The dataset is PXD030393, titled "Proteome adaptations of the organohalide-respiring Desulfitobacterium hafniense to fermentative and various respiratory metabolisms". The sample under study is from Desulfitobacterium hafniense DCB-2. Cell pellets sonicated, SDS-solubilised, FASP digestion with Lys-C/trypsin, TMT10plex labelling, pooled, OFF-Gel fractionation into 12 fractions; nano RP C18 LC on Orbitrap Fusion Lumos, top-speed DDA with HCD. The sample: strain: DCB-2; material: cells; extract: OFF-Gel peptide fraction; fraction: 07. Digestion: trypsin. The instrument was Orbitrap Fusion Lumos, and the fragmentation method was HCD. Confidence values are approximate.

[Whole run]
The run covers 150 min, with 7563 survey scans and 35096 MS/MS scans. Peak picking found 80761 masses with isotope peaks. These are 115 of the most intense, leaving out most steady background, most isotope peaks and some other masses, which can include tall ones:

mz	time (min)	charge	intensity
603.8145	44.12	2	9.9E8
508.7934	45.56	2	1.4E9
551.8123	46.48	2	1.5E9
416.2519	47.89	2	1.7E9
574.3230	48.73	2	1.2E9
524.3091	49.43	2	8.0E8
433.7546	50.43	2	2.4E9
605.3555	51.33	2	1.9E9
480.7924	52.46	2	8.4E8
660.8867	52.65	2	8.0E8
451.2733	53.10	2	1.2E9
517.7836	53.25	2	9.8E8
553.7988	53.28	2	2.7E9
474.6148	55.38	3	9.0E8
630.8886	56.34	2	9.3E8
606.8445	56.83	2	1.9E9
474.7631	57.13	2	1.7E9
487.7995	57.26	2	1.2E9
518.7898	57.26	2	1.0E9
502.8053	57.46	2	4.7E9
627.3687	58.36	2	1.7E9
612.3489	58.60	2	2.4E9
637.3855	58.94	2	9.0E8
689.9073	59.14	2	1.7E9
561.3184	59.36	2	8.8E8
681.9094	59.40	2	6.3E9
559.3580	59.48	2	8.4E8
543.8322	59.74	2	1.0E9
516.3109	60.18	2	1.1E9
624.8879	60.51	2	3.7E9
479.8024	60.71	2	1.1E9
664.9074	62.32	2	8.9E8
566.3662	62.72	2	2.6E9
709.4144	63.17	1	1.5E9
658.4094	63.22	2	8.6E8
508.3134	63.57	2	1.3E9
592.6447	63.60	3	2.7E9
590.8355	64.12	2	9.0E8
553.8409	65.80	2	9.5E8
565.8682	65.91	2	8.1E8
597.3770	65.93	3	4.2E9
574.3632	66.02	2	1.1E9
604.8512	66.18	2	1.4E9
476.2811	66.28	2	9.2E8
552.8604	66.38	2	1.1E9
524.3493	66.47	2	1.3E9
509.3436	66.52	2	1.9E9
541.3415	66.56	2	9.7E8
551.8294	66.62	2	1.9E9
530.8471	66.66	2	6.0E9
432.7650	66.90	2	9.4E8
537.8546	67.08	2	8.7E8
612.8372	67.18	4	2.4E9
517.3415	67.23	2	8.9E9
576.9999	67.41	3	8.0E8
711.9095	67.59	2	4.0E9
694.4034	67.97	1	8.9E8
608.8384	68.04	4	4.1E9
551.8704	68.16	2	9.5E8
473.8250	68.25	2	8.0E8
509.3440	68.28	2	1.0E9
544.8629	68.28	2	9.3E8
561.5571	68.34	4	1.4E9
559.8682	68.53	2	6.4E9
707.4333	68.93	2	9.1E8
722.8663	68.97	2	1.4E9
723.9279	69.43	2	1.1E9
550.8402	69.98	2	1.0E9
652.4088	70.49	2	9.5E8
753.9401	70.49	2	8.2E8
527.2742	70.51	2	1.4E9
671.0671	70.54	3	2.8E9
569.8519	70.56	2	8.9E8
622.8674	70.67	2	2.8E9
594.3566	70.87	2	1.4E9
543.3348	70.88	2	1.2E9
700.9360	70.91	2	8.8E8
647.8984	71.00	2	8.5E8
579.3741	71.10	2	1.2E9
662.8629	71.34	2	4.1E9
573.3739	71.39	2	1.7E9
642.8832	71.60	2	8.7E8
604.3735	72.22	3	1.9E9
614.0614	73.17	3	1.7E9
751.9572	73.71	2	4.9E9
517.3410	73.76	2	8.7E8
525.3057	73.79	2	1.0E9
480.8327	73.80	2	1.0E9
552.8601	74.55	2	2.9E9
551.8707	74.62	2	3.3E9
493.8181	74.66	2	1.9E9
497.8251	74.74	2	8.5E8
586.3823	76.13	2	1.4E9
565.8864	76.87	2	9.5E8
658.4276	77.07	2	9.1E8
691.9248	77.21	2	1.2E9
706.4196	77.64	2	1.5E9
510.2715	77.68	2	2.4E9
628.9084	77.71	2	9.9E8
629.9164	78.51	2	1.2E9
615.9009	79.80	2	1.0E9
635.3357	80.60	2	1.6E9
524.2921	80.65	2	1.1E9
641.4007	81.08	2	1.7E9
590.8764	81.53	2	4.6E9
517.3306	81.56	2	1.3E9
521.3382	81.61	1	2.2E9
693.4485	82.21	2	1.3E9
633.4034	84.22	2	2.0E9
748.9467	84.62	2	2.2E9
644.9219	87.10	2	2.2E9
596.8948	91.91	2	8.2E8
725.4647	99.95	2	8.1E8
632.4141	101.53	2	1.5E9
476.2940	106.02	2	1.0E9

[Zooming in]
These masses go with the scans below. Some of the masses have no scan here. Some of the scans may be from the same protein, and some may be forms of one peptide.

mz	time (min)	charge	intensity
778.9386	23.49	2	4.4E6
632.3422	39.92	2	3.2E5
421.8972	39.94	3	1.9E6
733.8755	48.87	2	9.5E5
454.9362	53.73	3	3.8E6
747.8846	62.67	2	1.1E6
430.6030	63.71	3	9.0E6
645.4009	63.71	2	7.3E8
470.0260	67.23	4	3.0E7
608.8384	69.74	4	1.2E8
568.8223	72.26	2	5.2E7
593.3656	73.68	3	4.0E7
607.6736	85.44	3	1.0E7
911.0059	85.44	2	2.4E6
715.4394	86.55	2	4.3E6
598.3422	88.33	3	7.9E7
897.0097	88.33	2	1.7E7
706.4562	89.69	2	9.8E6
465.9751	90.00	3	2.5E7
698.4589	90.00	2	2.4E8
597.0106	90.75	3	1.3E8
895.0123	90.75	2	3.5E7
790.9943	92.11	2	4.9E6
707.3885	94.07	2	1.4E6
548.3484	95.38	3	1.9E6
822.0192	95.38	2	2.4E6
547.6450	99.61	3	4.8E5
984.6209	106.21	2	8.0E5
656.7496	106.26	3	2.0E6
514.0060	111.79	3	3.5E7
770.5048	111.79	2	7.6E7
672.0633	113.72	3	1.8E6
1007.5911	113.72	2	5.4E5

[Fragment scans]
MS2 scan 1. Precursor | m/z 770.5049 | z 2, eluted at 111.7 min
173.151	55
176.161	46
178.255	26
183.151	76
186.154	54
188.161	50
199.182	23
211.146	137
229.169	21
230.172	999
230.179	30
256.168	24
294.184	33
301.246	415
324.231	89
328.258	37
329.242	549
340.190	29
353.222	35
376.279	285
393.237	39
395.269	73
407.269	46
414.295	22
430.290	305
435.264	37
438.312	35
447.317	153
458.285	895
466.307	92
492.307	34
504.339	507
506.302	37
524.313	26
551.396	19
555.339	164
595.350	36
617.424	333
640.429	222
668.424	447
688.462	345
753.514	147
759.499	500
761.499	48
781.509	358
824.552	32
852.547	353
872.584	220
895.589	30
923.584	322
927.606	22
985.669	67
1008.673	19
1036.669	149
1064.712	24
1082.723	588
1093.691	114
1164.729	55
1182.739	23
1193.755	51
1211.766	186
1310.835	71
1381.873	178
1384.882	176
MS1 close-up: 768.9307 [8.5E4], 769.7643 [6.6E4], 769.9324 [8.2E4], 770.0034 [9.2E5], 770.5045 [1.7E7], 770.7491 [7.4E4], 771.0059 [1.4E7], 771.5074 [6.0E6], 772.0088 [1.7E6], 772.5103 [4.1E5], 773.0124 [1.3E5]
Annotated peaks: 376.279 y1 +K[TMT6plex] | 447.317 y2 +A | 504.339 y3 +G | 617.424 y4 +L | 688.462 y5 +A | 759.499 y6 +A | 872.584 y7 +I | 985.669 y8 +L | 1082.723 y9 +P | 1211.766 y10 +E | 329.242 b1 +[TMT6plex]-V | 458.285 b2 +E | 555.339 b3 +P | 668.424 b4 +L | 781.509 b5 +I | 852.547 b6 +A | 923.584 b7 +A | 1036.669 b8 +L | 1093.691 b9 +G | 1164.729 b10 +A | 1193.755 y10-H2O | 301.246 a1 | 430.290 a2 | 640.429 a4 | 753.514 a5 | 824.552 a6 | 895.589 a7 | 1008.673 a8 | 761.499 precursor-H2O 2+ | 183.151 internal-PL-CO | 211.146 internal-PL | 256.168 internal-IAA | 324.231 internal-PLI | 340.190 internal-EPL | 395.269 internal-PLIA | 466.307 internal-PLIAA | 230.172 cleaved tag
Possible sequences:
* [TMT6plex]-VEPLIAALGAK[TMT6plex] - confident

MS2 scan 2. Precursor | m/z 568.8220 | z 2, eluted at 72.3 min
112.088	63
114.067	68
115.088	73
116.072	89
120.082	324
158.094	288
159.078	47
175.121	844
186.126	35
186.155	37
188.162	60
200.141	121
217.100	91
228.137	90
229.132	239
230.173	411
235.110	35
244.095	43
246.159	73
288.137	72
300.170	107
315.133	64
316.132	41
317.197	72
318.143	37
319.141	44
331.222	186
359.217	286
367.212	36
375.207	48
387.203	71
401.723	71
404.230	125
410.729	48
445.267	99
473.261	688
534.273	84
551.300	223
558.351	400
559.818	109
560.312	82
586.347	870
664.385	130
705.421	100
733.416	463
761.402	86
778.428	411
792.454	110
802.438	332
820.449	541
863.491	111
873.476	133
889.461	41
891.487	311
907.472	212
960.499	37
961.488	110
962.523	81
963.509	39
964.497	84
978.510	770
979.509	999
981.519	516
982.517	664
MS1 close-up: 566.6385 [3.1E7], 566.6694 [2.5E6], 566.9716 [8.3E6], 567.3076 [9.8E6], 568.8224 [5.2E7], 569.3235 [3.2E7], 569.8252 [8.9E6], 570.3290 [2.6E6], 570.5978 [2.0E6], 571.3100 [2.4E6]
Annotated peaks: 175.121 y1 +R | 246.159 y2 +A | 317.197 y3 +A | 404.230 y4 +S | 551.300 y5 +F | 664.385 y6 +I | 778.428 y7 +N | 359.217 b1 +[TMT6plex]-E | 473.261 b2 +N | 586.347 b3 +I | 733.416 b4 +F | 820.449 b5 +S | 891.487 b6 +A | 962.523 b7 +A | 158.094 y1-NH3 | 229.132 y2-NH3 | 300.170 y3-NH3 | 387.203 y4-NH3 | 534.273 y5-NH3 | 761.402 y7-NH3 | 802.438 b5-H2O | 873.476 b6-H2O | 331.222 a1 | 445.267 a2 | 558.351 a3 | 705.421 a4 | 792.454 a5 | 863.491 a6 | 559.818 precursor-H2O 2+ | 560.312 precursor-NH3 2+ | 159.078 internal-SA | 200.141 internal-NI-CO | 217.100 internal-FS-H2O | 228.137 internal-NI | 235.110 internal-FS | 375.207 internal-NIF | 112.088 imm. R-NH3 | 120.082 imm. F | 230.173 cleaved tag
Possible sequences:
* [TMT6plex]-ENIFSAAR - confident

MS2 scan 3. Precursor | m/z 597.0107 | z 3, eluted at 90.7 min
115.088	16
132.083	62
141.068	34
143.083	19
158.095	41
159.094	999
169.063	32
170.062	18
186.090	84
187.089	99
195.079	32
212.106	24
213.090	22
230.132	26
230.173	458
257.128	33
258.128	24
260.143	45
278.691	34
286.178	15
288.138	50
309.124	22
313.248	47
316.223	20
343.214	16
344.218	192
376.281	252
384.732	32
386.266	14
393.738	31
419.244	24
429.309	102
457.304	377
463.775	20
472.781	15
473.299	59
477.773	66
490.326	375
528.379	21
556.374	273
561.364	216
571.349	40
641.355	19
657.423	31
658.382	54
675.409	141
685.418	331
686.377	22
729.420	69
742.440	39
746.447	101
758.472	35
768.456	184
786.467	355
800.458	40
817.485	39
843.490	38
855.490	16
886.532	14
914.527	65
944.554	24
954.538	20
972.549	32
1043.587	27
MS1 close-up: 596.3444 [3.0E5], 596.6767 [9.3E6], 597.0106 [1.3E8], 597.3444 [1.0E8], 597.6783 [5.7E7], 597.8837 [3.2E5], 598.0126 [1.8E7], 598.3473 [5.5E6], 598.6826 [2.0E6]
Annotated peaks: 376.281 y1 +K[TMT6plex] | 490.326 y2 +N | 561.364 y3 +A | 675.409 y4 +N | 746.447 y5 +A | 817.485 y6 +A | 344.218 b1 +[TMT6plex]-N | 457.304 b2 +I | 556.374 b3 +V | 685.418 b4 +E | 786.467 b5 +T | 972.549 b6 +W | 1043.587 b7 +A | 473.299 y2-NH3 | 658.382 y4-NH3 | 729.420 y5-NH3 | 800.458 y6-NH3 | 768.456 b5-H2O | 954.538 b6-H2O | 316.223 a1 | 429.309 a2 | 528.379 a3 | 657.423 a4 | 758.472 a5 | 944.554 a6 | 115.088 internal-AA-CO | 143.083 internal-AA | 158.095 internal-AN-CO | 186.090 internal-AN | 230.132 internal-WA-CO | 257.128 internal-AAN | 258.128 internal-WA | 260.143 internal-TW-CO | 288.138 internal-TW | 159.094 imm. W | 230.173 cleaved tag
Possible sequences:
* [TMT6plex]-NIVETWAANANK[TMT6plex] - confident

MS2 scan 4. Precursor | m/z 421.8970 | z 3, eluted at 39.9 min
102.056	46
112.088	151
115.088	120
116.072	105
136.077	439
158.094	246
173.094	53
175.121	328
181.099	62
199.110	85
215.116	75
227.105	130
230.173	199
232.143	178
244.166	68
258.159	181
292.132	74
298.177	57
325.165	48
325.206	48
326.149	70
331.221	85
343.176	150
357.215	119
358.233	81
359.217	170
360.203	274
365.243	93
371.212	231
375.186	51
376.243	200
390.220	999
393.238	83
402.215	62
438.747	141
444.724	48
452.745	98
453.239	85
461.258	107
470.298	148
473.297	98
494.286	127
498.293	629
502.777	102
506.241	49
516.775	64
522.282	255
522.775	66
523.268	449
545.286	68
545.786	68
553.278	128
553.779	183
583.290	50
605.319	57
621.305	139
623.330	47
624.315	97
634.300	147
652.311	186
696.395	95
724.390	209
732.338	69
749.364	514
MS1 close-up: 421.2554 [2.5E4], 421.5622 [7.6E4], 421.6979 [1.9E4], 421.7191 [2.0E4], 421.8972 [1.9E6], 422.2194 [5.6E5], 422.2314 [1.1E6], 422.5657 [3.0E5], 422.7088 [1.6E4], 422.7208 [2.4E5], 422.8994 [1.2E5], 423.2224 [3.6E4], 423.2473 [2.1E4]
Annotated peaks: 175.121 y1 +R | 232.143 y2 +G | 360.203 y3 +Q | 523.268 y4 +Y | 652.311 y5 +E | 749.364 y6 +P | 375.186 y6 2+ | 453.239 y7 2+ +R | 359.217 b1 +[TMT6plex]-E | 371.212 b4 2+ +RPE | 452.745 b5 2+ +Y | 516.775 b6 2+ +Q | 545.286 b7 2+ +G | 158.094 y1-NH3 | 215.116 y2-NH3 | 343.176 y3-NH3 | 506.241 y4-NH3 | 634.300 y5-H2O | 732.338 y6-NH3 | 444.724 y7-NH3 2+ | 498.293 b2-NH3 | 298.177 b3-NH3 2+ | 724.390 b4-NH3 | 331.221 a1 | 199.110 internal-PE-CO | 227.105 internal-PE | 292.132 internal-YQ | 102.056 imm. E | 112.088 imm. R-NH3 | 136.077 imm. Y | 230.173 cleaved tag | 545.786 b7 2+ isotope
Possible sequences:
* [TMT6plex]-ERPEYQGR - confident

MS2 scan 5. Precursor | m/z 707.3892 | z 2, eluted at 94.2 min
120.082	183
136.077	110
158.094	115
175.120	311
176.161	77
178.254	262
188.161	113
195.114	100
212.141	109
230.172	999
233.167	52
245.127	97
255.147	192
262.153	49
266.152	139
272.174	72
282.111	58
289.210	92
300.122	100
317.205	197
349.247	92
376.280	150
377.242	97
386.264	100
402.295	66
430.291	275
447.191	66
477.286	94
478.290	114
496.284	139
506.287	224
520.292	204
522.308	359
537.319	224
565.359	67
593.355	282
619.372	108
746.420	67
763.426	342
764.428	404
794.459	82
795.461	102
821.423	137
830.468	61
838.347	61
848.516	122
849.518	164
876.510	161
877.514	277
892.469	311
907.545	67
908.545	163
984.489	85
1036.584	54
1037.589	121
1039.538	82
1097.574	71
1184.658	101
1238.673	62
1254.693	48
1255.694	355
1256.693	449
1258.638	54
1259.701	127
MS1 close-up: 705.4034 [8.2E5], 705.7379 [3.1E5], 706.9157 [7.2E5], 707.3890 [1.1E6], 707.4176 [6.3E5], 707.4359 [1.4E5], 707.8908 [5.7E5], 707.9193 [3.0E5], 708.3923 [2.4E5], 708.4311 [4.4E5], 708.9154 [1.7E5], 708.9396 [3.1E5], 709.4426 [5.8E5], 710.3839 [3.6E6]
Annotated peaks: 175.120 y1 +R | 262.153 y2 +S | 522.308 y4 +FL | 821.423 y7 +PSD | 984.489 y8 +Y | 1097.574 y9 +L | 317.205 b1 +[TMT6plex]-S | 430.291 b2 +L | 593.355 b3 +Y | 892.469 b6 +PSD | 1039.538 b7 +F | 158.094 y1-NH3 | 245.127 y2-NH3 | 289.210 a1 | 402.295 a2 | 565.359 a3 | 282.111 internal-PSD-H2O | 300.122 internal-PSD | 447.191 internal-PSDF | 120.082 imm. F | 136.077 imm. Y | 230.172 cleaved tag
Possible sequences:
* [TMT6plex]-SLYPSDFLSR - confident

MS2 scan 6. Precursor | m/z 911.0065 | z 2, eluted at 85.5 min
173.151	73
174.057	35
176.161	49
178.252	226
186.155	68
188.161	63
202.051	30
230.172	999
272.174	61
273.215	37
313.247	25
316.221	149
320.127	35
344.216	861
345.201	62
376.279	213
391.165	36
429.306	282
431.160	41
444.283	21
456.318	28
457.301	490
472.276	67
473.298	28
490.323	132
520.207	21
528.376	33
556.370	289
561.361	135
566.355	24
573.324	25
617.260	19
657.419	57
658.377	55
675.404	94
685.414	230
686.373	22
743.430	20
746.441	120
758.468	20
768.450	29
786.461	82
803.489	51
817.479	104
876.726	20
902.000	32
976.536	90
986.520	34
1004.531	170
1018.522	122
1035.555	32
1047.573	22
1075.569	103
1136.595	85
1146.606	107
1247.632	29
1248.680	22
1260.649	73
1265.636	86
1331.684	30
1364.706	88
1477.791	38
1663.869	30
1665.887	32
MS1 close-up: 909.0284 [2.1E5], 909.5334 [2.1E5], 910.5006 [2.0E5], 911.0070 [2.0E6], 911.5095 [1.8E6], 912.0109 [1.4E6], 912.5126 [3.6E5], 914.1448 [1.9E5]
Against scan 3, this peptide measures about 31.99 Da heavier. Recurring here: scan 3's b4, b5, y1, y2, y3, y4, y5 and y6. Shifted by that mass: scan 3's b6 to 1004.531, b7 to 1075.569.
Annotated peaks: 376.279 y1 +K[TMT6plex] | 490.323 y2 +N | 561.361 y3 +A | 675.404 y4 +N | 746.441 y5 +A | 817.479 y6 +A | 1035.555 y7 +W[Dioxidation] | 1136.595 y8 +T | 1265.636 y9 +E | 1364.706 y10 +V | 1477.791 y11 +I | 344.216 b1 +[TMT6plex]-N | 457.301 b2 +I | 556.370 b3 +V | 685.414 b4 +E | 786.461 b5 +T | 1004.531 b6 +W[Dioxidation] | 1075.569 b7 +A | 1146.606 b8 +A | 1260.649 b9 +N | 1331.684 b10 +A | 473.298 y2-NH3 | 658.377 y4-NH3 | 1018.522 y7-NH3 | 1247.632 y9-H2O | 768.450 b5-H2O | 986.520 b6-H2O | 316.221 a1 | 429.306 a2 | 528.376 a3 | 657.419 a4 | 758.468 a5 | 976.536 a6 | 1047.573 a7 | 902.000 precursor-H2O 2+ | 320.127 internal-TW[Dioxidation] | 391.165 internal-TW[Dioxidation]A | 520.207 internal-ETW[Dioxidation]A | 230.172 cleaved tag
Possible sequences:
* [TMT6plex]-NIVETW[Dioxidation]AANANK[TMT6plex] - probable

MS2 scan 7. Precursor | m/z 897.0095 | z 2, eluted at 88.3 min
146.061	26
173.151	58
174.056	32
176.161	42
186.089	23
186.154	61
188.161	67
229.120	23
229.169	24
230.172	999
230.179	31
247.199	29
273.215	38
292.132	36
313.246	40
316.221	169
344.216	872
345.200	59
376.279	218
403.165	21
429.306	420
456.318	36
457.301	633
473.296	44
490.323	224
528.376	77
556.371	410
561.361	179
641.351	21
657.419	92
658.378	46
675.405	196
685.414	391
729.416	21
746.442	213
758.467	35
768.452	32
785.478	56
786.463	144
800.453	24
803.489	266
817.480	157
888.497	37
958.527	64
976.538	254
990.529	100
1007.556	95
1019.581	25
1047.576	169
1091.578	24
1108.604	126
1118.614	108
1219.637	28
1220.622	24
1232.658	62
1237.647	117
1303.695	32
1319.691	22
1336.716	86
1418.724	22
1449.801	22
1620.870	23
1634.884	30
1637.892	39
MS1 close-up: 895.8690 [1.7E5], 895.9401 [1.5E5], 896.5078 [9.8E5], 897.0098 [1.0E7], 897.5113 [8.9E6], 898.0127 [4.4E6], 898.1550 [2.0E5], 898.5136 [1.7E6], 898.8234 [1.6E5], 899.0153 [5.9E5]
Compared with scan 3, the neutral mass is about 3.99 Da heavier. Recurring here: scan 3's b4, b5, y1, y2, y3, y4, y5 and y6. Shifted by that mass: that scan's b6 to 976.538, b7 to 1047.576.
Annotated peaks: 376.279 y1 +K[TMT6plex] | 490.323 y2 +N | 561.361 y3 +A | 675.405 y4 +N | 746.442 y5 +A | 817.480 y6 +A | 1007.556 y7 +W[Trp->Kynurenin] | 1108.604 y8 +T | 1237.647 y9 +E | 1336.716 y10 +V | 1449.801 y11 +I | 344.216 b1 +[TMT6plex]-N | 457.301 b2 +I | 556.371 b3 +V | 685.414 b4 +E | 786.463 b5 +T | 976.538 b6 +W[Trp->Kynurenin] | 1047.576 b7 +A | 1118.614 b8 +A | 1232.658 b9 +N | 1303.695 b10 +A | 473.296 y2-NH3 | 658.378 y4-NH3 | 729.416 y5-NH3 | 800.453 y6-NH3 | 990.529 y7-NH3 | 1091.578 y8-NH3 | 1219.637 y9-H2O | 1220.622 y9-NH3 | 1319.691 y10-NH3 | 768.452 b5-H2O | 958.527 b6-H2O | 316.221 a1 | 429.306 a2 | 528.376 a3 | 657.419 a4 | 758.467 a5 | 1019.581 a7 | 888.497 precursor-NH3 2+ | 186.089 internal-AN | 229.120 internal-VE | 292.132 internal-TW[Trp->Kynurenin] | 230.172 cleaved tag
Possible sequences:
* [TMT6plex]-NIVETW[Trp->Kynurenin]AANANK[TMT6plex] - probable

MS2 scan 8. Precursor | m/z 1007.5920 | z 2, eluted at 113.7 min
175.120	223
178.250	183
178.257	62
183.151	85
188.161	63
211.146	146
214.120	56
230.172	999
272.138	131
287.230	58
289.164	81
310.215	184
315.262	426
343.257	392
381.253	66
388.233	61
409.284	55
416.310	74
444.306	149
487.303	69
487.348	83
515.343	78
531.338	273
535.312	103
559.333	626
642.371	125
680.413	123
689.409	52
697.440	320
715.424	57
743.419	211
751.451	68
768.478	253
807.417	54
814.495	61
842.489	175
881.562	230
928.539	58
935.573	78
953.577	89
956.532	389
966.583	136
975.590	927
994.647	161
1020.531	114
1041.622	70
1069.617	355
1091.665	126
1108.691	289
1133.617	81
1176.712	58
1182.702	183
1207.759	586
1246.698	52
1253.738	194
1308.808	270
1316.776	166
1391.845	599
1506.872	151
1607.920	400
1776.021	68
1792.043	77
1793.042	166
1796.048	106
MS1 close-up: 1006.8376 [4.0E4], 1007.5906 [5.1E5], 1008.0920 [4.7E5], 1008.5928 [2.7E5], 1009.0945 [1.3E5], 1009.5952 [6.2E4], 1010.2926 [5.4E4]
Annotated peaks: 175.120 y1 +R | 289.164 y2 +N | 388.233 y3 +V | 487.303 y4 +V | 697.440 y6 +PI | 768.478 y7 +A | 881.562 y8 +L | 994.647 y9 +L | 1108.691 y10 +N | 1207.759 y11 +V | 1308.808 y12 +T | 343.257 b1 +[TMT6plex]-I | 444.306 b2 +T | 559.333 b3 +D | 807.417 b5 +M[Oxidation]T | 1020.531 b7 +VN | 1133.617 b8 +L | 1246.698 b9 +L | 272.138 y2-NH3 | 680.413 y6-NH3 | 751.451 y7-NH3 | 1091.665 y10-NH3 | 1391.845 y13-CH4SO | 1506.872 y14-CH4SO | 1607.920 y15-CH4SO | 642.371 b4-CH4SO | 743.419 b5-CH4SO | 842.489 b6-CH4SO | 956.532 b7-CH4SO | 1069.617 b8-CH4SO | 1182.702 b9-CH4SO | 1253.738 b10-CH4SO | 315.262 a1 | 416.310 a2 | 531.338 a3 | 975.590 precursor-CH4SO 2+ | 183.151 internal-PI-CO | 211.146 internal-PI | 214.120 internal-VN | 310.215 internal-PIV | 381.253 internal-APIV | 409.284 internal-PIVV | 230.172 cleaved tag
Possible sequences:
* [TMT6plex]-ITDM[Oxidation]TVNLLAPIVVNR - confident

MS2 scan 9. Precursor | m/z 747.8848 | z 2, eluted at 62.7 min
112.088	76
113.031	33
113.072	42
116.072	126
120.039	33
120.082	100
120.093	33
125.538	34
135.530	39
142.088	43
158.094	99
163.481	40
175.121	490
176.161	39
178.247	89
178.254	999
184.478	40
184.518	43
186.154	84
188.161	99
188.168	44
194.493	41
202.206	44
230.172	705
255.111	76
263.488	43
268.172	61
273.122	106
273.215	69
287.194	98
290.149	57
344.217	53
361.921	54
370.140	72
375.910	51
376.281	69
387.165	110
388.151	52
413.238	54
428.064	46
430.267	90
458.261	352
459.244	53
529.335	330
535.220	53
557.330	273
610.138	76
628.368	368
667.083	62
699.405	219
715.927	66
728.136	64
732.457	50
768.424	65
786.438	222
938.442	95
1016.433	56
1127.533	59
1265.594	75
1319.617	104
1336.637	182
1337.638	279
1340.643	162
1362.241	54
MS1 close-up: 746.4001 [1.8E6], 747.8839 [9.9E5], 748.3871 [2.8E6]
Annotated peaks: 175.121 y1 +R | 290.149 y2 +D | 938.442 y9 | 287.194 b1 +[TMT6plex]-G | 344.217 b2 +G | 458.261 b3 +N | 557.330 b4 +V | 628.368 b5 +A | 699.405 b6 +A | 786.438 b7 +S | 158.094 y1-NH3 | 273.122 y2-NH3 | 387.165 y3-NH3 | 768.424 b7-H2O | 430.267 a3 | 529.335 a4 | 388.151 internal-GTND | 112.088 imm. R-NH3 | 120.082 imm. F | 230.172 cleaved tag
Possible sequences:
* [TMT6plex]-GGNVAASFGTNDR - confident

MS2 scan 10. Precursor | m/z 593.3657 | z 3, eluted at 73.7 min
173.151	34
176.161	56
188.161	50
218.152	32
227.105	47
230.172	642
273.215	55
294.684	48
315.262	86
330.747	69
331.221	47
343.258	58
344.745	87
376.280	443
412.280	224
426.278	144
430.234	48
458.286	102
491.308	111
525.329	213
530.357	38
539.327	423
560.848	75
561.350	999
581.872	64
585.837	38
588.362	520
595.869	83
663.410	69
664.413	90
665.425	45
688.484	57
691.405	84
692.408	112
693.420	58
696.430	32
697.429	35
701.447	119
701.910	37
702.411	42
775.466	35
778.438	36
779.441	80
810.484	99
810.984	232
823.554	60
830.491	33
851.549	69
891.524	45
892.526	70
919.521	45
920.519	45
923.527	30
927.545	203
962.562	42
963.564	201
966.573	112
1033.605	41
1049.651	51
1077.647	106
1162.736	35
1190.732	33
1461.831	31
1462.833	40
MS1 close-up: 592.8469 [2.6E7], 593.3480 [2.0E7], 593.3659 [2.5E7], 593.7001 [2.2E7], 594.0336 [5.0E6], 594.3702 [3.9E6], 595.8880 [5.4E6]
Annotated peaks: 376.280 y1 +K[TMT6plex] | 491.308 y2 +D | 588.362 y3 +P | 294.684 y3 2+ | 701.447 y4 +L | 830.491 y5 +E | 927.545 y6 +P | 331.221 b1 +[TMT6plex]-T | 688.484 b2 +K[TMT6plex] | 344.745 b2 2+ | 851.549 b3 +Y | 426.278 b3 2+ | 1077.647 b5 +PE | 539.327 b5 2+ | 1190.732 b6 +L | 595.869 b6 2+ | 701.910 b8 2+ +PD | 823.554 a3 | 1049.651 a5 | 1162.736 a6 | 230.172 cleaved tag | 702.411 b8 2+ isotope
Possible sequences:
* [TMT6plex]-TK[TMT6plex]YPELPDK[TMT6plex] - confident

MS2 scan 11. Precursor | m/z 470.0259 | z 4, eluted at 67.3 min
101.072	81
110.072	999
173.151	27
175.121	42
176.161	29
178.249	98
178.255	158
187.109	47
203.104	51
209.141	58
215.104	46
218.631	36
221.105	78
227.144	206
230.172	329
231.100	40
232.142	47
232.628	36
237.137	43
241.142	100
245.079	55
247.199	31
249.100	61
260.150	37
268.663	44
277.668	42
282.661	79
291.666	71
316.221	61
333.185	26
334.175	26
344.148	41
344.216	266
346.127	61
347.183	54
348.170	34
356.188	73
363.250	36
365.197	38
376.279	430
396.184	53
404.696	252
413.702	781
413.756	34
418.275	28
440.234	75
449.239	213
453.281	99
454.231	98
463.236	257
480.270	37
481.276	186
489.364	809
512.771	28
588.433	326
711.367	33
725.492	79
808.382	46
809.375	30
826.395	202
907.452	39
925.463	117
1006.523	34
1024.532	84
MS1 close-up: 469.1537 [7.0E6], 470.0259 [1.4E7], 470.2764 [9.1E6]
Annotated peaks: 376.279 y1 +K[TMT6plex] | 489.364 y2 +L | 588.433 y3 +V | 725.492 y4 +H | 363.250 y4 2+ | 344.216 b1 +[TMT6plex]-N | 481.276 b2 +H | 241.142 b2 2+ | 291.666 b3 2+ +T | 711.367 b4 +E | 356.188 b4 2+ | 826.395 b5 +D | 413.702 b5 2+ | 925.463 b6 +V | 463.236 b6 2+ | 1024.532 b7 +V | 512.771 b7 2+ | 232.628 b2-NH3 2+ | 282.661 b3-H2O 2+ | 347.183 b4-H2O 2+ | 808.382 b5-H2O | 809.375 b5-NH3 | 404.696 b5-H2O 2+ | 907.452 b6-H2O | 454.231 b6-H2O 2+ | 1006.523 b7-H2O | 316.221 a1 | 453.281 a2 | 187.109 internal-DV-CO | 203.104 internal-TE-CO | 209.141 internal-HV-CO | 215.104 internal-DV | 231.100 internal-TE | 237.137 internal-HV | 245.079 internal-ED | 344.148 internal-EDV | 346.127 internal-TED | 365.197 internal-VQH | 101.072 imm. Q | 110.072 imm. H | 230.172 cleaved tag
Possible sequences:
* [TMT6plex]-NHTEDVVQHVLK[TMT6plex] - confident

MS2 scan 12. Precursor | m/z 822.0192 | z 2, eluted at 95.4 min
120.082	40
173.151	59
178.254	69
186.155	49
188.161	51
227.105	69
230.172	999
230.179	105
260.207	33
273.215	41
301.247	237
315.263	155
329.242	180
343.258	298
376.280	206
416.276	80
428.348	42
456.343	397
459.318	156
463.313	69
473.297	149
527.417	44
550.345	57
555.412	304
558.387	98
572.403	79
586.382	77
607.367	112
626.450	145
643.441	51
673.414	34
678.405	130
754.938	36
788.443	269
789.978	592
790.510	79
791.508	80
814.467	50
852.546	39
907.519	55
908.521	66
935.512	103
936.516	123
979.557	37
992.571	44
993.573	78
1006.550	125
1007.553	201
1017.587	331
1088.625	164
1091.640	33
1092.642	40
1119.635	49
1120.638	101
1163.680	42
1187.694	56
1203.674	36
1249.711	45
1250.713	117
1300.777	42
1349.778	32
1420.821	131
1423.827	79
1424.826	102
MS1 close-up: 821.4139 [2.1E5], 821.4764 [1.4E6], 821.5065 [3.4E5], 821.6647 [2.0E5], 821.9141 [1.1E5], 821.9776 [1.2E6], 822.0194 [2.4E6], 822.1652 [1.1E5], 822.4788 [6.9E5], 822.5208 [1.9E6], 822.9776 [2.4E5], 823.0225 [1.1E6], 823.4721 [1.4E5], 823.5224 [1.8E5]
Annotated peaks: 376.280 y1 +K[TMT6plex] | 463.313 y2 +S | 550.345 y3 +S | 607.367 y4 +G | 678.405 y5 +A | 1017.587 y8 +PEI | 1088.625 y9 +A | 1187.694 y10 +V | 1300.777 y11 +L | 343.258 b1 +[TMT6plex]-I | 456.343 b2 +L | 555.412 b3 +V | 626.450 b4 +A | 852.546 b6 +PE | 315.263 a1 | 428.348 a2 | 527.417 a3 | 230.172 cleaved tag
Possible sequences:
* [TMT6plex]-ILVAPEIAGSSK[TMT6plex] - confident
Apparently also in the isolation window: [TMT6plex]-VSGISDFALM[Oxidation]K[TMT6plex] (2+), giving 416.276 b2 | 473.297 b3 | 586.382 b4 | 673.414 b5 | 788.443 b6 | 935.512 b7 | 1006.550 b8 | 1119.635 b9

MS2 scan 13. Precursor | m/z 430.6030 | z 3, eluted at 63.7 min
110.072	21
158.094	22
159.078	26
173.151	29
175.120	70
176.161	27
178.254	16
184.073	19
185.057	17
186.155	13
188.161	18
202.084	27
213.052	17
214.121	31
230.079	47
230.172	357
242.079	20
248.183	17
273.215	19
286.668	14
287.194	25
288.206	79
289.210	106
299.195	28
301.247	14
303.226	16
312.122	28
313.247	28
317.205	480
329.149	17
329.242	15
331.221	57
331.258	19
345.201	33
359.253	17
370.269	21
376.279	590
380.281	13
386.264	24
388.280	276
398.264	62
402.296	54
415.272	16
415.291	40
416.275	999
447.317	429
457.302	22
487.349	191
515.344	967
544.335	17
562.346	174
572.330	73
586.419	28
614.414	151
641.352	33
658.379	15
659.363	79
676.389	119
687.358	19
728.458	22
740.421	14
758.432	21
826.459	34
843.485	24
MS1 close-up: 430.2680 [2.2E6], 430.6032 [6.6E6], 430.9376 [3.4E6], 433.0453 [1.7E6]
Annotated peaks: 376.279 y1 +K[TMT6plex] | 447.317 y2 +A | 562.346 y3 +D | 676.389 y4 +N | 317.205 b1 +[TMT6plex]-S | 416.275 b2 +V | 515.344 b3 +V | 614.414 b4 +V | 728.458 b5 +N | 843.485 b6 +D | 359.253 y1-NH3 | 544.335 y3-H2O | 658.379 y4-H2O | 659.363 y4-NH3 | 758.432 y5-NH3 | 398.264 b2-H2O | 826.459 b6-NH3 | 289.210 a1 | 388.280 a2 | 487.349 a3 | 586.419 a4 | 202.084 internal-ND-CO | 214.121 internal-VN | 230.079 internal-ND | 329.149 internal-VND | 230.172 cleaved tag
Possible sequences:
* [TMT6plex]-SVVVNDAK[TMT6plex] - confident

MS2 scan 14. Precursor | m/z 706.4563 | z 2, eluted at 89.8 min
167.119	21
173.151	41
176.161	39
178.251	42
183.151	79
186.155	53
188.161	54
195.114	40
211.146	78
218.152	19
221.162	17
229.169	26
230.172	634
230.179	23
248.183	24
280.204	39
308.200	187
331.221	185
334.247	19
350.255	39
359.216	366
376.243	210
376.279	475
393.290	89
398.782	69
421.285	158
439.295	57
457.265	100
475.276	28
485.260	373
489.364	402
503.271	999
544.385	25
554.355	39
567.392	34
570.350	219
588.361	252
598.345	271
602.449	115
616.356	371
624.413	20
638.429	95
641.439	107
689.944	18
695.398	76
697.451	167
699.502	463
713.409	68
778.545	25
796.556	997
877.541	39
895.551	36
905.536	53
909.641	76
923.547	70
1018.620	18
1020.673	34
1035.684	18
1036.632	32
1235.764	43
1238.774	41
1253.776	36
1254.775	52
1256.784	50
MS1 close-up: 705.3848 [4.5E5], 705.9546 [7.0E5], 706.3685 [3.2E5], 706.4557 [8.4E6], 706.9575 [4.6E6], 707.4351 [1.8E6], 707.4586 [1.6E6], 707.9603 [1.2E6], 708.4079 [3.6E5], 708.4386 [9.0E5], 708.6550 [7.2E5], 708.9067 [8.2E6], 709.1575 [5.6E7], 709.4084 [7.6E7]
Annotated peaks: none made
Possible sequences: unknown

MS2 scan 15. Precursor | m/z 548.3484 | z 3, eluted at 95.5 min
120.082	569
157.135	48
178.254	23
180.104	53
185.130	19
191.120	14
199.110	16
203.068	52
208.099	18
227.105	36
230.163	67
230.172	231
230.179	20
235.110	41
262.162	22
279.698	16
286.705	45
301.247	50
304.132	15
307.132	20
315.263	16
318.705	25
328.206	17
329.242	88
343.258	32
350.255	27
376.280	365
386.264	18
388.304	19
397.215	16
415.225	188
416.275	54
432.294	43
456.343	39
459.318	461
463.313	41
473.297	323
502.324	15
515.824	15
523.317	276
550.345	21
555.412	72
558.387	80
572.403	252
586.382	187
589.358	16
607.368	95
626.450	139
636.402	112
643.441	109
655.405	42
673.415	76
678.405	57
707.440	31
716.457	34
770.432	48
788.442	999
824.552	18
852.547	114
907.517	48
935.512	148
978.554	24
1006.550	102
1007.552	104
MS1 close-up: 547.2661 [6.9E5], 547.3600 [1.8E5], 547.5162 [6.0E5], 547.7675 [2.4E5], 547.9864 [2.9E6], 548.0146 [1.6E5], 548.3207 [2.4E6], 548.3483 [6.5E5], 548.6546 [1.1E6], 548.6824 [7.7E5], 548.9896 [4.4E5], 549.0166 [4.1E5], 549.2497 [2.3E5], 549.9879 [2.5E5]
The same neutral mass as scan 12, in a different charge state and at about the same time. The peaks in common include that scan's b3, b4, b6, y1, y2, y3, y4 and y5.
Annotated peaks: 376.280 y1 +K[TMT6plex] | 463.313 y2 +S | 550.345 y3 +S | 607.368 y4 +G | 678.405 y5 +A | 343.258 b1 +[TMT6plex]-I | 456.343 b2 +L | 555.412 b3 +V | 626.450 b4 +A | 852.547 b6 +PE | 589.358 y4-H2O | 315.263 a1 | 824.552 a6 | 230.172 cleaved tag
Possible sequences:
* [TMT6plex]-ILVAPEIAGSSK[TMT6plex] - confident
Apparently also in the isolation window: [TMT6plex]-VSGISDFALM[Oxidation]K[TMT6plex] (3+), giving 416.275 b2 | 473.297 b3 | 523.317 y2 | 586.382 b4 | 636.402 y3 | 673.415 b5 | 707.440 y4 | 788.442 b6 | 935.512 b7 | 1006.550 b8

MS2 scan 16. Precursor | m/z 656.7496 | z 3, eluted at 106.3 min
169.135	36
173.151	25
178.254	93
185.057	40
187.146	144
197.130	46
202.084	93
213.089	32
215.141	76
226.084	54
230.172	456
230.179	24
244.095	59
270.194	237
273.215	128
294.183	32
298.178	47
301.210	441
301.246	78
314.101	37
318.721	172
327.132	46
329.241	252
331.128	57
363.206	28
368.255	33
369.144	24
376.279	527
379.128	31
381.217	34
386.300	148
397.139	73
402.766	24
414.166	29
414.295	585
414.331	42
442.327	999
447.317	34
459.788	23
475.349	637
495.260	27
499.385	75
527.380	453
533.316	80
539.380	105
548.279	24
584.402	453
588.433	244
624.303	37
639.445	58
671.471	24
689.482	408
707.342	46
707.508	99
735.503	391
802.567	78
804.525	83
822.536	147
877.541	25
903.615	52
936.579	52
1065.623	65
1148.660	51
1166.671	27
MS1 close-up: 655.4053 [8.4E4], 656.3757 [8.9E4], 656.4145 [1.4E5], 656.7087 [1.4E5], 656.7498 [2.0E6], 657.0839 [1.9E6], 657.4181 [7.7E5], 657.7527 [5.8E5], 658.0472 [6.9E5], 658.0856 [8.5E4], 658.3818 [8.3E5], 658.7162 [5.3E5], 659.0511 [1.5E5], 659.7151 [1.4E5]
Annotated peaks: 376.279 y1 +K[TMT6plex] | 475.349 y2 +V | 588.433 y3 +L | 689.482 y4 +T | 802.567 y5 +I | 903.615 y6 +T | 329.241 b1 +[TMT6plex]-V | 442.327 b2 +L | 539.380 b3 +P | 735.503 b5 +PV | 822.536 b6 +S | 936.579 b7 +N | 1065.623 b8 +E | 1166.671 b9 +T | 671.471 y4-H2O | 804.525 b6-H2O | 1148.660 b9-H2O | 301.246 a1 | 414.331 a2 | 707.508 a5 | 169.135 internal-PV-CO | 187.146 internal-TI-CO | 197.130 internal-PV | 202.084 internal-SN | 215.141 internal-TI | 226.084 internal-NE-H2O | 244.095 internal-NE | 294.183 internal-PPV | 331.128 internal-SNE | 381.217 internal-PPVS | 495.260 internal-PPVSN | 624.303 internal-PPVSNE | 230.172 cleaved tag
Possible sequences:
* [TMT6plex]-VLPPVSNETITLVK[TMT6plex] - confident

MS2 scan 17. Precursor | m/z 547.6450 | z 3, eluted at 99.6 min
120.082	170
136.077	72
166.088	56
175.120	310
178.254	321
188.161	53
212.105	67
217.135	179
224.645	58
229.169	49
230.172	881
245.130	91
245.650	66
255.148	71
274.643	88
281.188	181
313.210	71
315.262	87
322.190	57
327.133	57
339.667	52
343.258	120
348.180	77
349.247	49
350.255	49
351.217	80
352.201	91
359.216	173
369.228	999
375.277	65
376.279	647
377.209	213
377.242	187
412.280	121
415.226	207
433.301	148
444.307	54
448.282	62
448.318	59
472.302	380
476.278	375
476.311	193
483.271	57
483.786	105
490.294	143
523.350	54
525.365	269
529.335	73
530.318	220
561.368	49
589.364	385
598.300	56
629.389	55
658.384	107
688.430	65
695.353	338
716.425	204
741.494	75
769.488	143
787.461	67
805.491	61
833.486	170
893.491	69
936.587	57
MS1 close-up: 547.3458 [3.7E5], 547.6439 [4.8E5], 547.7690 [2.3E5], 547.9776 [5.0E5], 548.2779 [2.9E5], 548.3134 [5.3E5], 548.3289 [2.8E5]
Annotated peaks: 175.120 y1 +R | 369.228 y3 +PP | 483.271 y4 +N | 598.300 y5 +N[Deamidated] | 695.353 y6 +P | 348.180 y6 2+ | 377.209 b1 +[TMT6plex]-M[Oxidation] | 476.278 b2 +V | 589.364 b3 +I | 833.486 b5 +PF | 255.148 y2-NH3 | 351.217 y3-H2O | 352.201 y3-NH3 | 339.667 y6-NH3 2+ | 412.280 b2-CH4SO | 525.365 b3-CH4SO | 769.488 b5-CH4SO | 448.282 a2 | 561.368 a3 | 805.491 a5 | 327.133 internal-PN[Deamidated]N | 120.082 imm. F | 230.172 cleaved tag
Possible sequences:
* [TMT6plex]-M[Oxidation]VIPFLPN[Deamidated]NPPR - likely
* [TMT6plex]-M[Oxidation]VIPFLPNN[Deamidated]PPR - unlikely

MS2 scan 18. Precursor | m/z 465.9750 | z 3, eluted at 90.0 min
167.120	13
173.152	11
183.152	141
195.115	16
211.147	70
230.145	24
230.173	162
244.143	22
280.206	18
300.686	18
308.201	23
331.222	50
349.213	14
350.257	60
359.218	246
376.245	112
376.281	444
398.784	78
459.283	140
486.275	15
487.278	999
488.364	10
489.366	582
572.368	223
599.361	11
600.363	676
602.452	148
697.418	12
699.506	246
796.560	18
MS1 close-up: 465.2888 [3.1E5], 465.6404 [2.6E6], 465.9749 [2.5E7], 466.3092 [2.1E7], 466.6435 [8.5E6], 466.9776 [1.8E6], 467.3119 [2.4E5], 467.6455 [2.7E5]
Annotated peaks: 376.281 y1 +K[TMT6plex] | 489.366 y2 +I | 602.452 y3 +I | 699.506 y4 +P | 350.257 y4 2+ | 796.560 y5 +P | 398.784 y5 2+ | 359.218 b1 +[TMT6plex]-E | 487.278 b2 +Q | 600.363 b3 +L | 697.418 b4 +P | 331.222 a1 | 459.283 a2 | 572.368 a3 | 167.120 internal-PP-CO | 183.152 internal-LP-CO | 195.115 internal-PP | 211.147 internal-LP | 308.201 internal-LPP | 230.173 cleaved tag
Possible sequences:
* [TMT6plex]-EQLPPIIK[TMT6plex] - confident

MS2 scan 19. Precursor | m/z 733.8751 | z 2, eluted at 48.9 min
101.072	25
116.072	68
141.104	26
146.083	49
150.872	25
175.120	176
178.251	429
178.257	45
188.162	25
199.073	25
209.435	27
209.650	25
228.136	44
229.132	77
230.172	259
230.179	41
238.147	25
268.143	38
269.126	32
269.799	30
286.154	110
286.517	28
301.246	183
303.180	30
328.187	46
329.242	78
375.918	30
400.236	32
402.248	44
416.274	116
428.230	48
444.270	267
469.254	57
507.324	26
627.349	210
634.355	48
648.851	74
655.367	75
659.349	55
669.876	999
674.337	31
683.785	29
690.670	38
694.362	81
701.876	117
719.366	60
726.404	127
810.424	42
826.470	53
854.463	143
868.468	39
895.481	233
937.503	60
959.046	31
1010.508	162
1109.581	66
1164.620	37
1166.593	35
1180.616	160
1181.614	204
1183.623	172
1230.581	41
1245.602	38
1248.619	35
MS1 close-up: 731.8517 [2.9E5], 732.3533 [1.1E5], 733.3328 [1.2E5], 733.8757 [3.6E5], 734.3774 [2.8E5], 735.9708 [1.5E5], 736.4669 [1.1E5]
Annotated peaks: 175.120 y1 +R | 303.180 y2 +Q | 402.248 y3 +V | 329.242 b1 +[TMT6plex]-V | 444.270 b2 +D | 719.366 b4 +M[Oxidation]Q | 286.154 y2-NH3 | 655.367 b4-CH4SO | 726.404 b5-CH4SO | 854.463 b6-CH4SO | 301.246 a1 | 416.274 a2 | 701.876 precursor-CH4SO 2+ | 101.072 imm. Q | 230.172 cleaved tag
Possible sequences:
* [TMT6plex]-VDM[Oxidation]QAQM[Oxidation]VQR - likely

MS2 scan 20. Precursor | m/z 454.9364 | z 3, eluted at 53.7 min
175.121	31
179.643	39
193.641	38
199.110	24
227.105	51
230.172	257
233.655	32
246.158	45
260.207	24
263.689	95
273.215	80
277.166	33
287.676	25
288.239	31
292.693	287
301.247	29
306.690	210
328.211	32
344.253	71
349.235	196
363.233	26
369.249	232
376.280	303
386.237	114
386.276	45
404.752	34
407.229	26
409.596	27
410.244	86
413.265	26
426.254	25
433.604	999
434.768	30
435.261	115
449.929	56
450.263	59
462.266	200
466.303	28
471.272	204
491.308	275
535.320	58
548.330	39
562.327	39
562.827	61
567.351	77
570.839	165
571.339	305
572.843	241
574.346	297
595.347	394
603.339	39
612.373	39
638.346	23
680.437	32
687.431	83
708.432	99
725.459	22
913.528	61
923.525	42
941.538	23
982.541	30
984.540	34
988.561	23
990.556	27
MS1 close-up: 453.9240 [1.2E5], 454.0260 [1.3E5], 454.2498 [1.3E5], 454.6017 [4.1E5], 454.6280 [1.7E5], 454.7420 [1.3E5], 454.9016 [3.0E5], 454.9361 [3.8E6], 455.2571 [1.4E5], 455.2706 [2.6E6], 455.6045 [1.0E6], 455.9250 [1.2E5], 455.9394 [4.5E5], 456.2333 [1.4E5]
Annotated peaks: 376.280 y1 +K[TMT6plex] | 491.308 y2 +D | 246.158 y2 2+ | 638.346 y3 +M[Oxidation] | 386.276 b1 +[TMT6plex]-R | 193.641 b1 2+ | 612.373 b3 +PE | 306.690 b3 2+ | 725.459 b4 +L | 363.233 b4 2+ | 574.346 y3-CH4SO | 687.431 y4-CH4SO | 913.528 y6-CH4SO | 466.303 b2-NH3 | 233.655 b2-NH3 2+ | 595.347 b3-NH3 | 708.432 b4-NH3 | 923.525 b6-CH4SO | 433.604 precursor-CH4SO 3+ | 230.172 cleaved tag
Possible sequences:
* [TMT6plex]-RPELM[Oxidation]DK[TMT6plex] - confident

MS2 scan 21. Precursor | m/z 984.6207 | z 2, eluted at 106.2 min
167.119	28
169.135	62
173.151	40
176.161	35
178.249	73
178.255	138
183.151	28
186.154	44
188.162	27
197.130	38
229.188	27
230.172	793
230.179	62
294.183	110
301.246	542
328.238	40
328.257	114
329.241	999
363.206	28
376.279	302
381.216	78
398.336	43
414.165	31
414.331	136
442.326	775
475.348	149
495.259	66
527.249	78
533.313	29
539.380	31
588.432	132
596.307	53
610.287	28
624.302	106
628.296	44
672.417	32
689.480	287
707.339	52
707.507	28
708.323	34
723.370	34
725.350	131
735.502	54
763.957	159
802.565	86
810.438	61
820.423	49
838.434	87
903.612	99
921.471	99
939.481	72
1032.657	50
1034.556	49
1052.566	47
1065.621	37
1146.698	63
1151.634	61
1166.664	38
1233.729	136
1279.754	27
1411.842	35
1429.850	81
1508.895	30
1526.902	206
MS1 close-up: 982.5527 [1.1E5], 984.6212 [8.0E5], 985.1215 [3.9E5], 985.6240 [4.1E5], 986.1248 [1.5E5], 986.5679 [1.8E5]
Same neutral mass as scan 16, at another charge and at about the same time. Recurring here: scan 16's b8, b9, y1, y2, y3, y4, y5 and y6.
Annotated peaks: 376.279 y1 +K[TMT6plex] | 475.348 y2 +V | 588.432 y3 +L | 689.480 y4 +T | 802.565 y5 +I | 903.612 y6 +T | 1032.657 y7 +E | 1146.698 y8 +N | 1233.729 y9 +S | 1429.850 y11 +PV | 1526.902 y12 +P | 763.957 y12 2+ | 329.241 b1 +[TMT6plex]-V | 442.326 b2 +L | 539.380 b3 +P | 735.502 b5 +PV | 1065.621 b8 +SNE | 1166.664 b9 +T | 1279.754 b10 +I | 1411.842 y11-H2O | 1508.895 y12-H2O | 301.246 a1 | 414.331 a2 | 707.507 a5 | 169.135 internal-PV-CO | 197.130 internal-PV | 294.183 internal-PPV | 381.216 internal-PPVS | 495.259 internal-PPVSN | 527.249 internal-PVSNE | 624.302 internal-PPVSNE | 628.296 internal-PVSNET | 230.172 cleaved tag
Possible sequences:
* [TMT6plex]-VLPPVSNETITLVK[TMT6plex] - confident

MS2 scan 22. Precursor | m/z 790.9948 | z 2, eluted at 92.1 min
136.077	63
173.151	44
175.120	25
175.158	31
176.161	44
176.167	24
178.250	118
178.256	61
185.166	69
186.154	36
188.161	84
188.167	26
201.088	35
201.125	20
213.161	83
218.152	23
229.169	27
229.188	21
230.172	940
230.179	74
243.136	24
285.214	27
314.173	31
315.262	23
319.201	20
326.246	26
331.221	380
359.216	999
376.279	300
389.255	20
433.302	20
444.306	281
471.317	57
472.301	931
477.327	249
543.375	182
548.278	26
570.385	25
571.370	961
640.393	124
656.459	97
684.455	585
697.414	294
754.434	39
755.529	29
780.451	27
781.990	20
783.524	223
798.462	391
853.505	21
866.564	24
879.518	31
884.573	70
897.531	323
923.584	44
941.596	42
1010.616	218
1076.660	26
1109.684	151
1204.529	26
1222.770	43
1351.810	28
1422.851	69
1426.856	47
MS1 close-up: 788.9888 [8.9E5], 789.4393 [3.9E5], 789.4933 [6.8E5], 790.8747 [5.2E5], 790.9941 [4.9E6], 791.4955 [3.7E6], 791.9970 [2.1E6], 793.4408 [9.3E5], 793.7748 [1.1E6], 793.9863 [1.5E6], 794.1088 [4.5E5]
Annotated peaks: 376.279 y1 +K[TMT6plex] | 477.327 y2 +T | 640.393 y3 +Y | 697.414 y4 +G | 798.462 y5 +T | 897.531 y6 +V | 1010.616 y7 +I | 1109.684 y8 +V | 1222.770 y9 +I | 359.216 b1 +[TMT6plex]-E | 472.301 b2 +I | 571.370 b3 +V | 684.455 b4 +I | 783.524 b5 +V | 884.573 b6 +T | 941.596 b7 +G | 780.451 y5-H2O | 879.518 y6-H2O | 866.564 b6-H2O | 923.584 b7-H2O | 331.221 a1 | 444.306 a2 | 543.375 a3 | 656.459 a4 | 755.529 a5 | 781.990 precursor-H2O 2+ | 185.166 internal-IV-CO | 201.125 internal-VT | 213.161 internal-IV | 326.246 internal-IVI | 136.077 imm. Y | 230.172 cleaved tag
Possible sequences:
* [TMT6plex]-EIVIVTGYTK[TMT6plex] - confident

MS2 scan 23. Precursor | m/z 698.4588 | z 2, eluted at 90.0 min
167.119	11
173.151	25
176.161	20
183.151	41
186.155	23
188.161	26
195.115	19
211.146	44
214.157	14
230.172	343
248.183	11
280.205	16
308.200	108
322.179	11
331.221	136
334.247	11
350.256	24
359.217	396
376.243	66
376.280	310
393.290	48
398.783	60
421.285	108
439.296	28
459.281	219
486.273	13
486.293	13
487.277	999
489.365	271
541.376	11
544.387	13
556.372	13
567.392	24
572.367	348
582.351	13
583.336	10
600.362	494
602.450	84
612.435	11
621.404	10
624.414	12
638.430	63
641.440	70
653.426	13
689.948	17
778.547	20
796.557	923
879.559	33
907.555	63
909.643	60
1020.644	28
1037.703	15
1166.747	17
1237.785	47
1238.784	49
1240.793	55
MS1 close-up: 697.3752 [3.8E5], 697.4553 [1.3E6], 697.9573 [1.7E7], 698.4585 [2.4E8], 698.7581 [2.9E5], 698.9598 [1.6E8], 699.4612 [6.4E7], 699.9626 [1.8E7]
Same neutral mass as scan 18, in a different charge state and at about the same time. The peaks in common include that scan's b2, b3, y1, y2, y3, y4 2+, y5 and y5 2+.
Annotated peaks: 376.280 y1 +K[TMT6plex] | 489.365 y2 +I | 602.450 y3 +I | 350.256 y4 2+ +P | 796.557 y5 +P | 398.783 y5 2+ | 909.643 y6 +L | 1037.703 y7 +Q | 359.217 b1 +[TMT6plex]-E | 487.277 b2 +Q | 600.362 b3 +L | 907.555 b6 +PPI | 1020.644 b7 +I | 582.351 b3-H2O | 583.336 b3-NH3 | 331.221 a1 | 459.281 a2 | 572.367 a3 | 879.559 a6 | 689.948 precursor-NH3 2+ | 167.119 internal-PP-CO | 183.151 internal-LP-CO | 195.115 internal-PP | 211.146 internal-LP | 308.200 internal-LPP | 421.285 internal-LPPI | 230.172 cleaved tag
Possible sequences:
* [TMT6plex]-EQLPPIIK[TMT6plex] - confident

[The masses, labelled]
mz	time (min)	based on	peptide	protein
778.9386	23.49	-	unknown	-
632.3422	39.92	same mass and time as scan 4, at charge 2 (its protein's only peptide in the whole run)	[TMT6plex]-ERPEYQGR	Uncharacterized protein (B8FW06) (rests on one peptide)
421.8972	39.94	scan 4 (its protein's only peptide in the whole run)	[TMT6plex]-ERPEYQGR	Uncharacterized protein (B8FW06) (rests on one peptide)
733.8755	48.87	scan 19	[TMT6plex]-VDM[Oxidation]QAQM[Oxidation]VQR (uncertain)	Phosphonate ABC transporter, periplasmic phosphonate-binding protein (B8G174), if the peptide is right
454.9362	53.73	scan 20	[TMT6plex]-RPELM[Oxidation]DK[TMT6plex]	Phosphonate ABC transporter, periplasmic phosphonate-binding protein (B8G174)
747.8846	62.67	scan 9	[TMT6plex]-GGNVAASFGTNDR	histidine kinase (B8FRJ4)
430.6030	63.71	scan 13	[TMT6plex]-SVVVNDAK[TMT6plex]	Sulfite reductase, dissimilatory-type beta subunit (B8G0Q2)
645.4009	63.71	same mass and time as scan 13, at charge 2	[TMT6plex]-SVVVNDAK[TMT6plex]	Sulfite reductase, dissimilatory-type beta subunit (B8G0Q2)
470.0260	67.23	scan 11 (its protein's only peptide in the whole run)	[TMT6plex]-NHTEDVVQHVLK[TMT6plex]	Putative ComF operon protein (B8G031) (rests on one peptide)
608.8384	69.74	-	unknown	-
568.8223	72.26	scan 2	[TMT6plex]-ENIFSAAR	aspartate kinase (B8G1K9)
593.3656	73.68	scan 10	[TMT6plex]-TK[TMT6plex]YPELPDK[TMT6plex]	ATPase associated with various cellular activities AAA_5 (B8FT75)
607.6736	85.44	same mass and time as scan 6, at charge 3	[TMT6plex]-NIVETW[Dioxidation]AANANK[TMT6plex]	Sulfite reductase, dissimilatory-type beta subunit (B8G0Q2)
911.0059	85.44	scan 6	[TMT6plex]-NIVETW[Dioxidation]AANANK[TMT6plex]	Sulfite reductase, dissimilatory-type beta subunit (B8G0Q2)
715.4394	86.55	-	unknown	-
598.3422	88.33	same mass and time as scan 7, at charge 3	[TMT6plex]-NIVETW[Trp->Kynurenin]AANANK[TMT6plex]	Sulfite reductase, dissimilatory-type beta subunit (B8G0Q2)
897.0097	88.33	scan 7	[TMT6plex]-NIVETW[Trp->Kynurenin]AANANK[TMT6plex]	Sulfite reductase, dissimilatory-type beta subunit (B8G0Q2)
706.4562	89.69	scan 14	unknown	-
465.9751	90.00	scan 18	[TMT6plex]-EQLPPIIK[TMT6plex]	Sulfite reductase, dissimilatory-type beta subunit (B8G0Q2)
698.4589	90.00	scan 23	[TMT6plex]-EQLPPIIK[TMT6plex]	Sulfite reductase, dissimilatory-type beta subunit (B8G0Q2)
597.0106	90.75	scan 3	[TMT6plex]-NIVETWAANANK[TMT6plex]	Sulfite reductase, dissimilatory-type beta subunit (B8G0Q2)
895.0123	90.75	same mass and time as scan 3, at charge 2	[TMT6plex]-NIVETWAANANK[TMT6plex]	Sulfite reductase, dissimilatory-type beta subunit (B8G0Q2)
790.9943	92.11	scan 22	[TMT6plex]-EIVIVTGYTK[TMT6plex]	aspartate kinase (B8G1K9)
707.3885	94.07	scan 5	[TMT6plex]-SLYPSDFLSR	histidine kinase (B8FRJ4)
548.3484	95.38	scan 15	[TMT6plex]-ILVAPEIAGSSK[TMT6plex]	Phosphonate ABC transporter, periplasmic phosphonate-binding protein (B8G174)
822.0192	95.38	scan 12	[TMT6plex]-ILVAPEIAGSSK[TMT6plex]	Phosphonate ABC transporter, periplasmic phosphonate-binding protein (B8G174)
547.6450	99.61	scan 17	[TMT6plex]-M[Oxidation]VIPFLPN[Deamidated]NPPR (site uncertain)	Sulfite reductase, dissimilatory-type beta subunit (B8G0Q2)
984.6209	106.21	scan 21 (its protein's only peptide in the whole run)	[TMT6plex]-VLPPVSNETITLVK[TMT6plex]	Polar amino acid ABC transporter, inner membrane subunit (B8FWQ2) (rests on one peptide)
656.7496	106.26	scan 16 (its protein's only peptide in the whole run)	[TMT6plex]-VLPPVSNETITLVK[TMT6plex]	Polar amino acid ABC transporter, inner membrane subunit (B8FWQ2) (rests on one peptide)
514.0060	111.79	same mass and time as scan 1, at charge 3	[TMT6plex]-VEPLIAALGAK[TMT6plex]	Sulfite reductase, dissimilatory-type beta subunit (B8G0Q2)
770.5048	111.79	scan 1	[TMT6plex]-VEPLIAALGAK[TMT6plex]	Sulfite reductase, dissimilatory-type beta subunit (B8G0Q2)
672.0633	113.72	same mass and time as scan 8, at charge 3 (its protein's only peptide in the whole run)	[TMT6plex]-ITDM[Oxidation]TVNLLAPIVVNR	fliW (rests on one peptide)
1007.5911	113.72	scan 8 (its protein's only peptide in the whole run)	[TMT6plex]-ITDM[Oxidation]TVNLLAPIVVNR	fliW (rests on one peptide)

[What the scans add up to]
- Scans 1, 3, 6, 7, 13, 17, 18 and 23: 5 peptides of Sulfite reductase, dissimilatory-type beta subunit (Dhaf_0253, B8G0Q2). These scans cover residues 13-20, 96-106, 222-229, 273-284 and 294-305 of its 352 residues.
- Scans 2 and 22: 2 peptides of aspartate kinase (Dhaf_3243, B8G1K9). These scans cover residues 128-135 and 193-202 of its 460 residues.
- Scans 5 and 9: 2 peptides of histidine kinase (Dhaf_3738, B8FRJ4). These scans cover residues 98-110 and 126-135 of its 601 residues.
- Scans 12, 15 and 20: 2 peptides of Phosphonate ABC transporter, periplasmic phosphonate-binding protein (Dhaf_1232, B8G174). These scans cover residues 138-149 and 240-246 of its 321 residues. Scan 19 may belong here too.